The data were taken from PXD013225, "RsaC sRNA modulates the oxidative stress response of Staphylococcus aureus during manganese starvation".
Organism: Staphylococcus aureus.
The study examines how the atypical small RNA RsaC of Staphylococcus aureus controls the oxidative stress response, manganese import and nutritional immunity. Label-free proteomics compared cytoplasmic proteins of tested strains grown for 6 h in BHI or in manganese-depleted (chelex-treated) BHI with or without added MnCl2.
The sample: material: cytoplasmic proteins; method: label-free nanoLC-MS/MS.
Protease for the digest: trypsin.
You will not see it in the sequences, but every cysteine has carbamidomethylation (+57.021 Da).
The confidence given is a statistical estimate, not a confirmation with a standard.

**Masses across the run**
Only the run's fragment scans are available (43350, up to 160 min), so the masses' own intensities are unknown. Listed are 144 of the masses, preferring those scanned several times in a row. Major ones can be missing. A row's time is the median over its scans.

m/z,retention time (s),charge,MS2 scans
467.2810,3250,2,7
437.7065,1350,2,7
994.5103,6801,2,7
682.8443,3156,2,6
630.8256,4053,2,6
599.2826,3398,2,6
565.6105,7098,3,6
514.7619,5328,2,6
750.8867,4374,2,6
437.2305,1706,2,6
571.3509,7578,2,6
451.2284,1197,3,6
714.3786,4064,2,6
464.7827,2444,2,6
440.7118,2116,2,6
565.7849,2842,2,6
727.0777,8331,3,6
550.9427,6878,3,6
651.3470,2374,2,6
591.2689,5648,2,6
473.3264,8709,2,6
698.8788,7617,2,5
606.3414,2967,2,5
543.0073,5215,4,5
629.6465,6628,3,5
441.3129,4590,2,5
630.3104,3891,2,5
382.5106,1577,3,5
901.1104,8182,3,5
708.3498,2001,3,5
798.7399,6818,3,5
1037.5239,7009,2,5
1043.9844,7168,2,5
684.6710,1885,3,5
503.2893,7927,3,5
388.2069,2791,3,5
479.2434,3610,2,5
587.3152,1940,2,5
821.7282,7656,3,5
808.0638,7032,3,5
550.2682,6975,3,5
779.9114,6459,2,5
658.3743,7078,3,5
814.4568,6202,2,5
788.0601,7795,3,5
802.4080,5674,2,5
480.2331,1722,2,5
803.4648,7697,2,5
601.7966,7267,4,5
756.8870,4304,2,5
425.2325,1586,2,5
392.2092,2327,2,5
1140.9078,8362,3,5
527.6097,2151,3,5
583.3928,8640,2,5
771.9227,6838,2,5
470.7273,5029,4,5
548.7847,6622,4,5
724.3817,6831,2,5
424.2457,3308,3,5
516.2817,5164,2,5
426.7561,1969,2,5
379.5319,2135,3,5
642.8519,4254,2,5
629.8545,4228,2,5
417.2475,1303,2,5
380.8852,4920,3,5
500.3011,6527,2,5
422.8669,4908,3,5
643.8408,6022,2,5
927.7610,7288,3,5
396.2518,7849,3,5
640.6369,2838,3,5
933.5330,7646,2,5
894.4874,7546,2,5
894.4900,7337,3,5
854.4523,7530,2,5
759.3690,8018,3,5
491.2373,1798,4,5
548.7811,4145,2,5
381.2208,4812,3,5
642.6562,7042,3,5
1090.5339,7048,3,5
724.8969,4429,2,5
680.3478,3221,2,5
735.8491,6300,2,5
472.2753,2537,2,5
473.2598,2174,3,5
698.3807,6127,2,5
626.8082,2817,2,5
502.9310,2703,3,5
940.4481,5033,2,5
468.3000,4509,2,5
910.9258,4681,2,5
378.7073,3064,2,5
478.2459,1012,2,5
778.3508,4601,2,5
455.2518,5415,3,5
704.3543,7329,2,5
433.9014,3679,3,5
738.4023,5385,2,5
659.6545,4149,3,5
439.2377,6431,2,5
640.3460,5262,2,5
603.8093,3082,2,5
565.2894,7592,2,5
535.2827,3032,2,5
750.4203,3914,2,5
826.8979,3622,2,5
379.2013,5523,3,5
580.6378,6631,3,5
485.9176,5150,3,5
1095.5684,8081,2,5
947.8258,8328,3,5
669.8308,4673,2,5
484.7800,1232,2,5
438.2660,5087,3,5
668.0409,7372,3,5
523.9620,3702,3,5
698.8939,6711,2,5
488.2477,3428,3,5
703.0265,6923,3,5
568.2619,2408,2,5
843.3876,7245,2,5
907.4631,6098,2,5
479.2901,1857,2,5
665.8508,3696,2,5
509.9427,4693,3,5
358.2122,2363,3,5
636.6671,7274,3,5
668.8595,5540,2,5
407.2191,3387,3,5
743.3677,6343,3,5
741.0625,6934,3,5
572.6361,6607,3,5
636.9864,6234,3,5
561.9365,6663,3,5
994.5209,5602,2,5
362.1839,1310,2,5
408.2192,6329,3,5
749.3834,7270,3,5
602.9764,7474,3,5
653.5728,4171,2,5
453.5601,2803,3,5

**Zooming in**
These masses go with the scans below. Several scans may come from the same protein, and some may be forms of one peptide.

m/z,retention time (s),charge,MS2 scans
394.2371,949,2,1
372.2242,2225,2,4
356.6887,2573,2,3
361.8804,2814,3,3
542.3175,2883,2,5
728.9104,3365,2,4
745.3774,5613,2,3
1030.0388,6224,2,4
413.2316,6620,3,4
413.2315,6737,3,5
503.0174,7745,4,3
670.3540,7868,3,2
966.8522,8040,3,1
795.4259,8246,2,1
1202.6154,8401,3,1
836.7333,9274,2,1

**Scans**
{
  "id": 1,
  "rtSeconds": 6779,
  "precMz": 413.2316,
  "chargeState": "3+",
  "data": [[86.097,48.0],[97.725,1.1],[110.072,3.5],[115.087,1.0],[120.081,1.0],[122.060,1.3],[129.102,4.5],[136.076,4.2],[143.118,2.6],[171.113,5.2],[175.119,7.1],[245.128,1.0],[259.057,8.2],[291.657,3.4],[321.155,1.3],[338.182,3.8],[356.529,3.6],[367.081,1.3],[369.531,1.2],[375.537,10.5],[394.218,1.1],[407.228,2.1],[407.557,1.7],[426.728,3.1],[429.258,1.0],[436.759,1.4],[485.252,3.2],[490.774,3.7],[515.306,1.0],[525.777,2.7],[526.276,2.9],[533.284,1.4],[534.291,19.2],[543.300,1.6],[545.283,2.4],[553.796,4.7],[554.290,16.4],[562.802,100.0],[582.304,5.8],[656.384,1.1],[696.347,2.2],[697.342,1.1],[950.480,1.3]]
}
Best candidate: LGSKRNPFYR (confidence 99%)
Assignments: 562.802 y9++, 86.097 immonium L/I, 534.291 y8++, 554.290 y9-NH3++, 375.537 y9+++, 175.119 y1, 582.304 y4, 171.113 b2, 553.796 y9-H2O++, 136.076 immonium Y, 338.182 y2, 490.774 y7++, 356.529 y8+++, 291.657 y4++, 485.252 y3, 426.728 y6++, 526.276 y8-NH3++ 13C, 525.777 y8-NH3++, 143.118 a2, 696.347 y5, 407.228 prec-H2O+++, 407.557 prec-NH3+++, 321.155 y2-NH3, 656.384 b6, 429.258 int. GSKR, 120.081 immonium F, 245.128 int. PF

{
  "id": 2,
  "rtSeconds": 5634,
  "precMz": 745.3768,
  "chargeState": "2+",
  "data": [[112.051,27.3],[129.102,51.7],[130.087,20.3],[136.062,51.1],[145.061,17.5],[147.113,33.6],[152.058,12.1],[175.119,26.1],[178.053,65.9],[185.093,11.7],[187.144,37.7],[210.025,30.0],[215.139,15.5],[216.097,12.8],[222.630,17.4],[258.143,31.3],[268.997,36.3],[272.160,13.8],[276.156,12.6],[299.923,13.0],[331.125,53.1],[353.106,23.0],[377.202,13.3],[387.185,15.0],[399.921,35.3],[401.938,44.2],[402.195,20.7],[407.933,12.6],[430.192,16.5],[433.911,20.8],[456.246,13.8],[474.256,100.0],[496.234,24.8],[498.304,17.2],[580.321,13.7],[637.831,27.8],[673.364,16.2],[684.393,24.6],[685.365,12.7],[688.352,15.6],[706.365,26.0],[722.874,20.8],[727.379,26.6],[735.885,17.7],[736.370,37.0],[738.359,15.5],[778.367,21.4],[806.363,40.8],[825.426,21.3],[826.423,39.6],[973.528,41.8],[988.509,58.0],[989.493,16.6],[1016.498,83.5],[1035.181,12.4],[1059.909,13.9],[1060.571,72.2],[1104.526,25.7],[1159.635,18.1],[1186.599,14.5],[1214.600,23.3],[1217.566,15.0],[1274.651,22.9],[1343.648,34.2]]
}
Best candidate: no reliable match

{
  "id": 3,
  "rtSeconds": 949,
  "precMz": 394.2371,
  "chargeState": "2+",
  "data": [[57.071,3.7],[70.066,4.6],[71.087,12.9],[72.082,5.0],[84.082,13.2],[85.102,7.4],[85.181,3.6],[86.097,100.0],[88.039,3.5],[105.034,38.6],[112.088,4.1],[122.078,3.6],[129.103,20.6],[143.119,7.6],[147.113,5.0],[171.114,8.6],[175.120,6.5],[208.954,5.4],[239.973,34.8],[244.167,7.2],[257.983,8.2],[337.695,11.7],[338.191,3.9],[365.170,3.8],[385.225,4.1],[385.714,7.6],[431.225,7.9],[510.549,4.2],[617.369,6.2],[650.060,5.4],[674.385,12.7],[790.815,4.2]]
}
Best candidate: IGSGKTPK (confidence 65%); else another sequence or form (confidence 35%)
Assignments: 86.097 immonium L/I, 129.103 y1-H2O, 84.082 immonium K-NH3, 674.385 y7, 337.695 y7++, 171.114 b2, 143.119 a2, 244.167 y2, 617.369 y6, 147.113 y1, 70.066 immonium P

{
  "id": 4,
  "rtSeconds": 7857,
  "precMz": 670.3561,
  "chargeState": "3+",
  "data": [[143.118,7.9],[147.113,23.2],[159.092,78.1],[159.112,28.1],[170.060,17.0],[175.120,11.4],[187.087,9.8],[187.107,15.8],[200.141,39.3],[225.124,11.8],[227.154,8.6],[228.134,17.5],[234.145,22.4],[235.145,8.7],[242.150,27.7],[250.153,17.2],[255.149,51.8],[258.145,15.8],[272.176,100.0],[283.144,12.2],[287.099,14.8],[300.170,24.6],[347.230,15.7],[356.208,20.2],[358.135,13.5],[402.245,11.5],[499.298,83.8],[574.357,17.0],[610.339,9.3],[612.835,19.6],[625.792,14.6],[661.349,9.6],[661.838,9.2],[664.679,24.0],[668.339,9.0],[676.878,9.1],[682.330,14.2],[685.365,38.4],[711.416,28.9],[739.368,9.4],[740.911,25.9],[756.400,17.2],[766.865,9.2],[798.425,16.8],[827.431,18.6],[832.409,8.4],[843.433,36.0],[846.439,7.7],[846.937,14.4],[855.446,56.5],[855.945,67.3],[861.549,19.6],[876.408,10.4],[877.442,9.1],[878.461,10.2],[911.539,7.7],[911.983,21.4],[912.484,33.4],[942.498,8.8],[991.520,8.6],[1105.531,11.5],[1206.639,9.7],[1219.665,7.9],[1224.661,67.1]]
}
Best candidate: WLNDGAKPTDTVHNILSK (confidence 99%)
Assignments: 272.176 a2, 159.092 immonium W, 855.945 y16++ 13C, 1224.661 y11, 855.446 y16++, 200.141 int. AK, 912.484 y17++ 13C, 711.416 y6, 740.911 y14++, 300.170 b2, 664.679 prec-NH3+++, 147.113 y1, 234.145 y2, 911.983 y17++, 356.208 y6++, 612.835 y11++, 228.134 int. LN, 574.357 y5, 798.425 y15++, 347.230 y3, 287.099 int. NDG, 846.937 y16-NH3++, 358.135 int. NDGA, 1206.639 y11-H2O, 766.865 b14-NH3++, 676.878 y12++, 846.439 y16-H2O++, 911.539 y8

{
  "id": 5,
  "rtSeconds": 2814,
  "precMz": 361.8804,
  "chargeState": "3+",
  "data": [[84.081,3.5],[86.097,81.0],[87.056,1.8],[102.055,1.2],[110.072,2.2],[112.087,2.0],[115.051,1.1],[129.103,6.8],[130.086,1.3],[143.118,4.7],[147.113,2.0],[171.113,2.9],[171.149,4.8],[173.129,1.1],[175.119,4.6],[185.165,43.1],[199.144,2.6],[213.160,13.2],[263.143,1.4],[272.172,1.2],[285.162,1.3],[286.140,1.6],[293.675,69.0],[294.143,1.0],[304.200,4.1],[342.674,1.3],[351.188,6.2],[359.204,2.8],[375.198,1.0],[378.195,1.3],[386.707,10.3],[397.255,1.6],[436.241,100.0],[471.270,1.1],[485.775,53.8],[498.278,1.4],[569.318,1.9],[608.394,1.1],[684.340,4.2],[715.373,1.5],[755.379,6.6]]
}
Best candidate: IVVADARSPR (confidence 99%)
Assignments: 436.241 y8++, 86.097 immonium L/I, 293.675 y5++, 485.775 y9++, 185.165 a2, 213.160 b2, 386.707 y7++, 755.379 y7-NH3, 351.188 y6++, 171.149 int. VV-CO, 143.118 int. VA-CO, 175.119 y1, 684.340 y6-NH3, 171.113 int. VA, 359.204 y3, 199.144 int. VV, 112.087 immonium R-NH3, 286.140 int. VAD, 498.278 y4-NH3, 378.195 y7-NH3++, 342.674 y6-NH3++, 285.162 y5-NH3++, 272.172 y2

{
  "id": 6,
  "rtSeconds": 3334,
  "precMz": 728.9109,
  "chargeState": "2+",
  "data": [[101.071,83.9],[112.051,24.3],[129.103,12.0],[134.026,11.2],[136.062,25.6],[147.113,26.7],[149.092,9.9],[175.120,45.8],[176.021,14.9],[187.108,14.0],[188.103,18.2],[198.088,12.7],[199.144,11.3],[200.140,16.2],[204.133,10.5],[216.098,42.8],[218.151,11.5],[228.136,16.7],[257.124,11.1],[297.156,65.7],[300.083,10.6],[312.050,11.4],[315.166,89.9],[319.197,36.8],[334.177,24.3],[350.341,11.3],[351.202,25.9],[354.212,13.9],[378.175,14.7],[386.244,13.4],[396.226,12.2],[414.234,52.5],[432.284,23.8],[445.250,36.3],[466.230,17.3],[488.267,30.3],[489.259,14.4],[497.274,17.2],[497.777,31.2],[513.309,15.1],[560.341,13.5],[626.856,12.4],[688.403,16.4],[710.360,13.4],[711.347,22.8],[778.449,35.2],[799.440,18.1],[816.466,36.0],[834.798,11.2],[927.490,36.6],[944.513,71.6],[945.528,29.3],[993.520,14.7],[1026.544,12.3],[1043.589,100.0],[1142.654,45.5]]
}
Best candidate: VSQVVQQQQLTAK (confidence 99%)
Assignments: 1043.589 y9, 315.166 b3, 101.071 immonium Q, 944.513 y8, 297.156 b3-H2O, 414.234 b4, 1142.654 y10, 216.098 int. SQ, 319.197 y3, 927.490 y8-NH3, 816.466 y7, 147.113 y1, 432.284 y4, 188.103 int. SQ-CO, 799.440 y7-NH3, 228.136 int. QV, 688.403 y6, 200.140 y2-H2O, 513.309 b5, 187.108 b2, 560.341 y5, 386.244 a4, 198.088 int. SQ-H2O, 626.856 y11-H2O++, 1026.544 y9-NH3, 396.226 b4-H2O, 129.103 y1-H2O, 218.151 y2, 199.144 int. VV, 257.124 int. QQ

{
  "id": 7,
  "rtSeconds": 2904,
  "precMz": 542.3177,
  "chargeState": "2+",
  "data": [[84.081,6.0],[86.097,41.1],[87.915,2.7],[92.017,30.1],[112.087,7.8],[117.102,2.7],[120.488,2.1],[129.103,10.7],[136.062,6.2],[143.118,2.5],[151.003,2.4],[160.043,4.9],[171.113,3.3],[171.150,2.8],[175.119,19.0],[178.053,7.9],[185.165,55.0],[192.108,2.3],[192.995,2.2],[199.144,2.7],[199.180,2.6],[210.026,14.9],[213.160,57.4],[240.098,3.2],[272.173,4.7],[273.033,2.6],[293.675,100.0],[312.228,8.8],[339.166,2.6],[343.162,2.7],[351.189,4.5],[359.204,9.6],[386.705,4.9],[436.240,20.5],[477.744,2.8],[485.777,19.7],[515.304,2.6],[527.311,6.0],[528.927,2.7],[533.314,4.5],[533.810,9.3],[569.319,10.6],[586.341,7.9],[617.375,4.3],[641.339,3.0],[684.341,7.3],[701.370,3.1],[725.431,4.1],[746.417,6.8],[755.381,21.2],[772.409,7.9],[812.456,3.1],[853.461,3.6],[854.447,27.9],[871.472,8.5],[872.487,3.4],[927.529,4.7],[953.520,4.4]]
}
Same neutral mass as scan 5, at another charge. The peaks in common include scan 5's y1, y2, y3, y5++, y6++, y7++, y8++ and y9++.
Best candidate: IVVADARSPR (confidence 99%)
Assignments: 293.675 y5++, 213.160 b2, 185.165 a2, 86.097 immonium L/I, 854.447 y8-NH3, 755.381 y7-NH3, 436.240 y8++, 485.777 y9++, 175.119 y1, 359.204 y3, 533.810 prec-NH3++, 312.228 b3, 871.472 y8, 586.341 y5, 772.409 y7, 112.087 immonium R-NH3, 684.341 y6-NH3, 386.705 y7++, 272.173 y2, 351.189 y6++, 533.314 prec-H2O++, 953.520 y9-NH3, 725.431 b7, 853.461 y8-H2O, 171.113 int. VA, 701.370 y6, 812.456 b8, 171.150 int. VV-CO, 199.144 int. VV, 515.304 y4, 143.118 int. VA-CO

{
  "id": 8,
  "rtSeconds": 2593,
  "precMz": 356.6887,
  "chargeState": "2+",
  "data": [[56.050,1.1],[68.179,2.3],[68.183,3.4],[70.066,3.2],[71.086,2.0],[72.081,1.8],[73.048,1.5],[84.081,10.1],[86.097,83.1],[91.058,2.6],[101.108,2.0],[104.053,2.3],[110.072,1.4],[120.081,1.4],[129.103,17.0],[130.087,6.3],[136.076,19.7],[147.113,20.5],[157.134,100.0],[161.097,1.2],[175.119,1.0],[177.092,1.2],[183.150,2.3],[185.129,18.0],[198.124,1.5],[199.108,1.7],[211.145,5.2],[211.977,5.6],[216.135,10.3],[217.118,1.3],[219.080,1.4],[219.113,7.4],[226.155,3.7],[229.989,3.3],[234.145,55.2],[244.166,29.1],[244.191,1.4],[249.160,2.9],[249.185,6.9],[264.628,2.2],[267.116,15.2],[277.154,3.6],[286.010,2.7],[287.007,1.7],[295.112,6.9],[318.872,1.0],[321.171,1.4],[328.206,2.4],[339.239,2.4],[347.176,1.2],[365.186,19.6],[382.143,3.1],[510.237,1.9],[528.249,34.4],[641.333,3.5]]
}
Best candidate: not identified

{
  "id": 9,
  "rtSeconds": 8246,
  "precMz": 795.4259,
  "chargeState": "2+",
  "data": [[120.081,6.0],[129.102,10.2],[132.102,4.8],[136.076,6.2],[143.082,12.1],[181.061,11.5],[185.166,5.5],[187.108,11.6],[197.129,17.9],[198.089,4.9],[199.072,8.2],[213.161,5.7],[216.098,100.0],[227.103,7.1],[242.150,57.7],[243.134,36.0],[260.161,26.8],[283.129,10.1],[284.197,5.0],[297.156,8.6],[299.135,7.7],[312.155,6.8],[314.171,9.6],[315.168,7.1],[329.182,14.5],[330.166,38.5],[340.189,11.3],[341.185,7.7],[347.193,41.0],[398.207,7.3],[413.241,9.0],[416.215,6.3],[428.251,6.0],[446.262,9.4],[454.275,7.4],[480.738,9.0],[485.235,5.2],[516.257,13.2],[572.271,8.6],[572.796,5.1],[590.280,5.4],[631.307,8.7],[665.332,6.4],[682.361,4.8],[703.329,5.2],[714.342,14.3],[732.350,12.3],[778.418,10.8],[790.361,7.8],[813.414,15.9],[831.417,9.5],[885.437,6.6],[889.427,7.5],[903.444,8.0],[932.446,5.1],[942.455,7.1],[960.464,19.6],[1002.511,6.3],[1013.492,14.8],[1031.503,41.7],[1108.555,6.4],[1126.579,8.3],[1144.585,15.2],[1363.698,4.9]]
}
Best candidate: AAVSSSQTVEALVSQL (confidence 99%)
Assignments: 216.098 int. SQ, 242.150 b3, 1031.503 b11, 347.193 y3, 330.166 y3-NH3, 243.134 y2-NH3, 260.161 y2, 960.464 b10, 813.414 b9-H2O, 1144.585 b12, 1013.492 b11-H2O, 329.182 b4, 714.342 b8-H2O, 732.350 b8, 143.082 b2, 187.108 int. VS, 314.171 int. EAL, 831.417 b9, 446.262 y4, 413.241 int. VEAL, 631.307 b7, 297.156 int. VSQ-H2O, 1126.579 b12-H2O, 398.207 b5-H2O, 942.455 b10-H2O, 315.168 int. VSQ, 416.215 b5, 428.251 y4-H2O, 213.161 int. LV, 185.166 int. LV-CO, 485.235 b6-H2O, 284.197 int. ALV, 198.089 int. SQ-H2O, 132.102 y1

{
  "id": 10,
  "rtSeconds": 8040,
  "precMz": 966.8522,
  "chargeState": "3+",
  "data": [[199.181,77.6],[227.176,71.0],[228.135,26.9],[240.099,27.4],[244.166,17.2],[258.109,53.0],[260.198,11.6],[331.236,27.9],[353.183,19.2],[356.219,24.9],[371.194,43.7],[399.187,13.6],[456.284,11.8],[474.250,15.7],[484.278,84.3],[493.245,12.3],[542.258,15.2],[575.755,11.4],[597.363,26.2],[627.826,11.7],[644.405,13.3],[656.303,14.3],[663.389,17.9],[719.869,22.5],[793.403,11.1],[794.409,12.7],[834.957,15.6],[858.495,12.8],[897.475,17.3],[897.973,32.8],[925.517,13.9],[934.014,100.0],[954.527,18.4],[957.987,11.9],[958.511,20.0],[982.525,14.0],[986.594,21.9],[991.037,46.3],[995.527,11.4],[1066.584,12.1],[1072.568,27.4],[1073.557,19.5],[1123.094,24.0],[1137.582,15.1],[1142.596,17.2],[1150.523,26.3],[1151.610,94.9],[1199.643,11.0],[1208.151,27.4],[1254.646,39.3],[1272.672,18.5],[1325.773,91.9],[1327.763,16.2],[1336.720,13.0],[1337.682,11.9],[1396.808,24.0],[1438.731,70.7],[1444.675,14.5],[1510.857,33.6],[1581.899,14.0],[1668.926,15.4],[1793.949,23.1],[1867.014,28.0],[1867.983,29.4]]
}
Best candidate: IIEQIGTYNPTSANAPEIKVDEALALK (confidence 99%)
Assignments: 934.014 y18++, 1151.610 y22++, 1325.773 y12, 484.278 b4, 199.181 a2, 227.176 b2, 258.109 int. EQ, 991.037 y19++, 371.194 int. IEQ, 1510.857 y14, 1867.014 y18, 331.236 y3, 240.099 int. EQ-H2O, 1072.568 y20++, 1208.151 y23++, 597.363 b5, 356.219 b3, 1396.808 y13, 1123.094 y21++, 986.594 y9, 353.183 int. IEQ-H2O, 663.389 y12++, 1142.596 y22-H2O++, 834.957 y16++, 1668.926 y16, 542.258 int. PTSANA, 982.525 y19-NH3++, 1581.899 y15, 644.405 y6, 858.495 y8, 456.284 a4, 260.198 y2, 1199.643 y23-NH3++

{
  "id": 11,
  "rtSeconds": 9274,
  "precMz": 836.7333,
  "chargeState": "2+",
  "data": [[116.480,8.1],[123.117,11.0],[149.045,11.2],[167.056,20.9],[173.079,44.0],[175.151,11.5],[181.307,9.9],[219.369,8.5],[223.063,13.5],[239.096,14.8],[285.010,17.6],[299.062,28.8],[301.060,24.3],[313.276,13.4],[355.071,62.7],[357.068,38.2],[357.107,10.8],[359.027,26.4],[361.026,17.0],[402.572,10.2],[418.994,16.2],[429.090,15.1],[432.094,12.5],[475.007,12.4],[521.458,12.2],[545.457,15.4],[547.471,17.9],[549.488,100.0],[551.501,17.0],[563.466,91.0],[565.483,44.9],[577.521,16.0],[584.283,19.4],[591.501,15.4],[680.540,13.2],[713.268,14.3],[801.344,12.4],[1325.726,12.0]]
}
Best candidate: unknown

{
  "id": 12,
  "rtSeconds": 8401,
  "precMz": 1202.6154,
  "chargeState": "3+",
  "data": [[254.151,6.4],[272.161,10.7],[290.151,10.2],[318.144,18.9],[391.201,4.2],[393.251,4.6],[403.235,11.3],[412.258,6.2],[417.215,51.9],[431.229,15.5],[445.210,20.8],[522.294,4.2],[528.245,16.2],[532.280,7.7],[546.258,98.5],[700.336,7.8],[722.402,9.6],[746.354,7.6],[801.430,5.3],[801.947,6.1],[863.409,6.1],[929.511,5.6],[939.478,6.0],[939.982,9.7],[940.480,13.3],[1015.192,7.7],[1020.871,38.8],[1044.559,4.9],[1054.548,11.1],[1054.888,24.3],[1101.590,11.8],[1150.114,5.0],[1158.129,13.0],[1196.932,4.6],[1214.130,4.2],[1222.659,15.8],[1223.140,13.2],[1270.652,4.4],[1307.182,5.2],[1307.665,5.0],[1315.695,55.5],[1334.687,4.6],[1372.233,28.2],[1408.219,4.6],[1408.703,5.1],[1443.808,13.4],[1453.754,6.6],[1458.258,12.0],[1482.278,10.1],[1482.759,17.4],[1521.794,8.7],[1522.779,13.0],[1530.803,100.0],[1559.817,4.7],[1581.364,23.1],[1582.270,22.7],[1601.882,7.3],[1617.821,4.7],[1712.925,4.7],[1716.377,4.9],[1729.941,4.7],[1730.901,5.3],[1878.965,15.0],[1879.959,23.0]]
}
Best candidate: unassigned

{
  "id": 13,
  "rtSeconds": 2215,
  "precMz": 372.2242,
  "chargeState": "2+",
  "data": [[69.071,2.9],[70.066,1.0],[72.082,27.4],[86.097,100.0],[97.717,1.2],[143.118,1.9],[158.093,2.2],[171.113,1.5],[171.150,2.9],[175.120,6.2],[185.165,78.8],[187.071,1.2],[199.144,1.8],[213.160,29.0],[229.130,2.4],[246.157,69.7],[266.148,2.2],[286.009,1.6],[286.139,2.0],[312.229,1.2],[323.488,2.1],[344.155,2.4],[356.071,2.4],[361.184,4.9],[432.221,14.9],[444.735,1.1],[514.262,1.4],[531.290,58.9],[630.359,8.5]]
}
Compared with scan 5, the neutral mass is about 340.19 Da lighter. The peaks in common include scan 5's b2 and y1. Shifted by that mass, divided by the ion's charge: scan 5's y8++ to 266.148 (y5++ here).
Best candidate: IVVADAR (confidence 99%)
Assignments: 86.097 immonium L/I, 185.165 a2, 246.157 y2, 531.290 y5, 213.160 b2, 72.082 immonium V, 432.221 y4, 630.359 y6, 175.120 y1, 361.184 y3, 171.150 int. VV-CO, 229.130 y2-NH3, 344.155 y3-NH3, 158.093 y1-NH3, 266.148 y5++, 286.139 int. VAD, 143.118 int. VA-CO, 199.144 int. VV, 171.113 int. VA, 514.262 y5-NH3, 312.229 b3, 187.071 int. AD

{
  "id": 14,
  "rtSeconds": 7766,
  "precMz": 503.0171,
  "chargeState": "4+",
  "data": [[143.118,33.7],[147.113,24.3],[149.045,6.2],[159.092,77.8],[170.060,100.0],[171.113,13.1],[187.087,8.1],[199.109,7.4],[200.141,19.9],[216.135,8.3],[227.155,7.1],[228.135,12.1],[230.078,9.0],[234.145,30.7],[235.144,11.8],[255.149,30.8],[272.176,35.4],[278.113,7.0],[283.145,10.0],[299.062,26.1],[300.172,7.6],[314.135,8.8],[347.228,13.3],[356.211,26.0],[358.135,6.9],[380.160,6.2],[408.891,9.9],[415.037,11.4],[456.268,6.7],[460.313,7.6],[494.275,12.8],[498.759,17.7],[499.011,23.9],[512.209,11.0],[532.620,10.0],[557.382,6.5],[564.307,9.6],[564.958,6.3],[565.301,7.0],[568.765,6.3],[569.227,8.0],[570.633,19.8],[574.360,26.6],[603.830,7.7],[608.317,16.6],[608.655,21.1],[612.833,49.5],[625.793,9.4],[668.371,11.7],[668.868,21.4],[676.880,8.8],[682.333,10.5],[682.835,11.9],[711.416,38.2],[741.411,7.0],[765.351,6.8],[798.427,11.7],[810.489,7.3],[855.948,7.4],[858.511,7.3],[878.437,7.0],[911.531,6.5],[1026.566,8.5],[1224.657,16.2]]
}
Same neutral mass as scan 4, at another charge, but 2 min earlier. The peaks in common include scan 4's y5, y6, y6++, y8, y11, y11++, y12++ and y15++.
Best candidate: WLNDGAKPTDTVHNILSK (confidence 99%)
Assignments: 159.092 immonium W, 612.833 y11++, 711.416 y6, 272.176 a2, 234.145 y2, 574.360 y5, 356.211 y6++, 147.113 y1, 499.011 prec-NH3++++ 13C, 200.141 int. AK, 570.633 y16+++, 498.759 prec-NH3++++, 1224.657 y11, 347.228 y3, 171.113 int. PT-CO, 494.275 y14+++, 228.135 int. LN, 668.371 y12-NH3++, 798.427 y15++, 512.209 b4-NH3, 532.620 y15+++, 408.891 y11+++, 564.307 y10++, 230.078 int. ND, 676.880 y12++, 314.135 int. PTD, 1026.566 y9, 216.135 y2-H2O, 603.830 y11-H2O++, 300.172 b2, 460.313 y4, 199.109 int. PT, 810.489 y7, 358.135 int. NDGA, 456.268 y8++, 911.531 y8

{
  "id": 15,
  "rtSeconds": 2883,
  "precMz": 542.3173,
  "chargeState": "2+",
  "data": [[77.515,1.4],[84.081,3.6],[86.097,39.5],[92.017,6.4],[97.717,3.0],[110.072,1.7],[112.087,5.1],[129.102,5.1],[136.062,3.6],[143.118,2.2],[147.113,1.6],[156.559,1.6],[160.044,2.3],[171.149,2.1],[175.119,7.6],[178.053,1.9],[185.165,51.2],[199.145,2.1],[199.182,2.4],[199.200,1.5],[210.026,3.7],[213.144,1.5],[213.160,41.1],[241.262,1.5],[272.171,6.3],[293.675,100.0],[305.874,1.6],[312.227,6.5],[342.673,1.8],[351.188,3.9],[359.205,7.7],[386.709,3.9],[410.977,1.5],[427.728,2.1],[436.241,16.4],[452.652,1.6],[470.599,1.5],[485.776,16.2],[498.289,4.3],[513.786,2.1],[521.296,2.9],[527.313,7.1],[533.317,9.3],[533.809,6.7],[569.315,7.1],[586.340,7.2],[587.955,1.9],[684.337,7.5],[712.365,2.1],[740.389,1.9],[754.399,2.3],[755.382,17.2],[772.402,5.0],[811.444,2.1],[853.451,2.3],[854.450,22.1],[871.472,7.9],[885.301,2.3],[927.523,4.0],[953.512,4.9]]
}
Same neutral mass as scan 5, at another charge. Shared peaks include scan 5's y1, y2, y3, y5++, y6++, y7++, y8++ and y9++.
Best candidate: IVVADARSPR (confidence 99%)
Assignments: 293.675 y5++, 185.165 a2, 213.160 b2, 86.097 immonium L/I, 854.450 y8-NH3, 755.382 y7-NH3, 436.241 y8++, 485.776 y9++, 533.317 prec-H2O++, 871.472 y8, 359.205 y3, 175.119 y1, 684.337 y6-NH3, 586.340 y5, 569.315 y5-NH3, 533.809 prec-NH3++, 312.227 b3, 272.171 y2, 112.087 immonium R-NH3, 772.402 y7, 953.512 y9-NH3, 498.289 b5, 351.188 y6++, 386.709 y7++, 754.399 y7-H2O, 199.145 int. VV, 171.149 int. VV-CO, 427.728 y8-NH3++, 342.673 y6-NH3++

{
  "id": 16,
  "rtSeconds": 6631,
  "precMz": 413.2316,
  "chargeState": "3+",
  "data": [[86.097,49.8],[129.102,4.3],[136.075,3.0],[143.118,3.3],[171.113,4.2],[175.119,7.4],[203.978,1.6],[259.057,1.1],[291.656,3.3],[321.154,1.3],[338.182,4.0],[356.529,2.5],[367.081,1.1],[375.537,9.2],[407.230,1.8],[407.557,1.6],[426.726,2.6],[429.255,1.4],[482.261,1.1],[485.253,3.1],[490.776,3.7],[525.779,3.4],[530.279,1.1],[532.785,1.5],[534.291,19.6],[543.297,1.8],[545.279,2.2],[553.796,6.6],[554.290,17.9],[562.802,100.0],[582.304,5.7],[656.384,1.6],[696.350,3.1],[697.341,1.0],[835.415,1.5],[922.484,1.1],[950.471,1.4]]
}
Same precursor as scan 1, but 2 min earlier. Shared peaks include that scan's y4++, y5, y6++, y7++, y8++, y8+++, y9++ and y9+++.
Best candidate: LGSKRNPFYR (confidence 99%)
Assignments: 562.802 y9++, 86.097 immonium L/I, 534.291 y8++, 554.290 y9-NH3++, 375.537 y9+++, 175.119 y1, 553.796 y9-H2O++, 582.304 y4, 171.113 b2, 338.182 y2, 490.776 y7++, 525.779 y8-NH3++, 143.118 a2, 291.656 y4++, 485.253 y3, 696.350 y5, 136.075 immonium Y, 426.726 y6++, 356.529 y8+++, 407.230 prec-H2O+++, 407.557 prec-NH3+++, 656.384 b6, 835.415 y6-NH3, 429.255 int. GSKR, 321.154 y2-NH3, 482.261 y7-NH3++

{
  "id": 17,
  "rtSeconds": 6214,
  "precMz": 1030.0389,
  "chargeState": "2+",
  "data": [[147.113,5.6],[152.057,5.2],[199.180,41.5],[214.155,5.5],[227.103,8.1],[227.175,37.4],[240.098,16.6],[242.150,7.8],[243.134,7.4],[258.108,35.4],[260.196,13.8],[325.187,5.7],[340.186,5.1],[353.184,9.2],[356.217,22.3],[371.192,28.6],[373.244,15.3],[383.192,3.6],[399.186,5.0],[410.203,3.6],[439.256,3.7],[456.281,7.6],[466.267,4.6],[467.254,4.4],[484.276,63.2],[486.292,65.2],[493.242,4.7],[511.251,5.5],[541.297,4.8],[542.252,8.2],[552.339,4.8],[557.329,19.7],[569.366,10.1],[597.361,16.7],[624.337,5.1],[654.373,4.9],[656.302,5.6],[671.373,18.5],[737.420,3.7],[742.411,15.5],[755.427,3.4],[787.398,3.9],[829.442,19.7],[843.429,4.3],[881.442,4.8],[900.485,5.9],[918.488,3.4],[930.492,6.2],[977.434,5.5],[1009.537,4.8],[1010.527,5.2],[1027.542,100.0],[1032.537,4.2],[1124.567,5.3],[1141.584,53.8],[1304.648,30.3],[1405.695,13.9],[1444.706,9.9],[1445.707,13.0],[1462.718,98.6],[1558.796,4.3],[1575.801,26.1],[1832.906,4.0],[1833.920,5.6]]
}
Compared with scan 10, this peptide measures about 839.47 Da lighter. The peaks in common include scan 10's b2, b3, b4, b5 and y2. Moved by the same mass: scan 10's y12 to 486.292 (y4 here), y13 to 557.329 (y5 here), y14 to 671.373 (y6 here), y15 to 742.411 (y7 here), y16 to 829.442 (y8 here).
Best candidate: IIEQIGTYNPTSANAPEIK (confidence 99%)
Assignments: 1027.542 y10, 1462.718 y14, 486.292 y4, 484.276 b4, 1141.584 y11, 199.180 a2, 227.175 b2, 258.108 int. EQ, 1304.648 y12, 371.192 int. IEQ, 1575.801 y15, 356.217 b3, 557.329 y5, 829.442 y8, 671.373 y6, 597.361 b5, 240.098 int. EQ-H2O, 742.411 y7, 1405.695 y13, 260.196 y2, 1445.707 y14-H2O 13C, 569.366 a5, 1444.706 y14-H2O, 353.184 int. IEQ-H2O, 227.103 int. PE, 242.150 int. QI, 456.281 a4, 243.134 int. IE, 930.492 y9, 900.485 b8-H2O, 147.113 y1, 1833.920 y17 13C, 214.155 int. QI-CO, 1124.567 y11-NH3, 340.186 int. PEI, 1009.537 y10-H2O, 466.267 b4-H2O, 467.254 b4-NH3, 843.429 y16-H2O++, 1032.537 b9, 1832.906 y17, 737.420 b7-H2O, 918.488 b8, 755.427 b7

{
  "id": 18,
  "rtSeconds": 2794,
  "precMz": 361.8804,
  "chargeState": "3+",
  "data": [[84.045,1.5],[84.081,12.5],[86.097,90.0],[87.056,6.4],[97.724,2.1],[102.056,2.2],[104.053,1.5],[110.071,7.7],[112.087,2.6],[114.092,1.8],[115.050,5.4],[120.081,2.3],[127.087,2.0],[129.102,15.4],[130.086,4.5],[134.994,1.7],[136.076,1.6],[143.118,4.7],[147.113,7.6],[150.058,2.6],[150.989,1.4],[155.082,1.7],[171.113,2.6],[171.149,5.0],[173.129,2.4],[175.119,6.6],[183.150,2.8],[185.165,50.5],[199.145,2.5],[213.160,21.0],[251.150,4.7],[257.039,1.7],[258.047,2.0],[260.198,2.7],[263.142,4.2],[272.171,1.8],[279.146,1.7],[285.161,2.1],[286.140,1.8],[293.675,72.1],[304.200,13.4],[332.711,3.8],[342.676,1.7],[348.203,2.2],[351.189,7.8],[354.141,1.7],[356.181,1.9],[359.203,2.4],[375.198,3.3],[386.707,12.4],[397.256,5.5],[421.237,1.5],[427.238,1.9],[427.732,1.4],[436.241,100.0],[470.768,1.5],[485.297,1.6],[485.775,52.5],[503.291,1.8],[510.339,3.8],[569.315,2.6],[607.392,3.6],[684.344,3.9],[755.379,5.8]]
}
The same precursor as scan 5 and at about the same time. The peaks in common include scan 5's y1, y2, y3, y5++, y6++, y7++, y8++ and y9++.
Best candidate: IVVADARSPR (confidence 99%)
Assignments: 436.241 y8++, 86.097 immonium L/I, 293.675 y5++, 485.775 y9++, 185.165 a2, 213.160 b2, 386.707 y7++, 351.189 y6++, 175.119 y1, 755.379 y7-NH3, 171.149 int. VV-CO, 143.118 int. VA-CO, 684.344 y6-NH3, 171.113 int. VA, 569.315 y5-NH3, 112.087 immonium R-NH3, 199.145 int. VV, 359.203 y3, 285.161 y5-NH3++, 427.238 y8-H2O++, 272.171 y2, 286.140 int. VAD, 342.676 y6-NH3++, 427.732 y8-NH3++

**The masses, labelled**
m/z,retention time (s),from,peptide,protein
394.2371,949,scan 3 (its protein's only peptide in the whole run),IGSGKTPK (uncertain),"Sau1hsdS1 (B0FFT6), if the peptide is right (rests on one peptide)"
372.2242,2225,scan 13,IVVADAR,rpsP
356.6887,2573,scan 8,unassigned,-
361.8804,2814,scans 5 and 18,IVVADARSPR,rpsP
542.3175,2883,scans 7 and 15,IVVADARSPR,rpsP
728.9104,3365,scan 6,VSQVVQQQQLTAK,mtnN
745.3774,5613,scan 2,unassigned,-
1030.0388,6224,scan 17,IIEQIGTYNPTSANAPEIK,rpsP
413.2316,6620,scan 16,LGSKRNPFYR,rpsP
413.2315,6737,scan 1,LGSKRNPFYR,rpsP
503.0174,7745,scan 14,WLNDGAKPTDTVHNILSK,rpsP
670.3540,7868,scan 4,WLNDGAKPTDTVHNILSK,rpsP
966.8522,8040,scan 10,IIEQIGTYNPTSANAPEIKVDEALALK,rpsP
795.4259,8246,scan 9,AAVSSSQTVEALVSQL,mtnN
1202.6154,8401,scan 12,unassigned,-
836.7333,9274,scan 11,unassigned,-

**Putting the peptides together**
- Scans 1, 4, 5, 7, 10, 13, 14, 15, 16, 17 and 18: 6 peptides of Small ribosomal subunit protein bS16 (rpsP, P66439). These scans cover residues 10-29 and 33-77 of its 91 residues.
- Scans 6 and 9: 2 peptides of 5'-methylthioadenosine/S-adenosylhomocysteine nucleosidase (mtnN, Q99TQ0). These scans cover residues 128-140 and 213-228 of its 228 residues.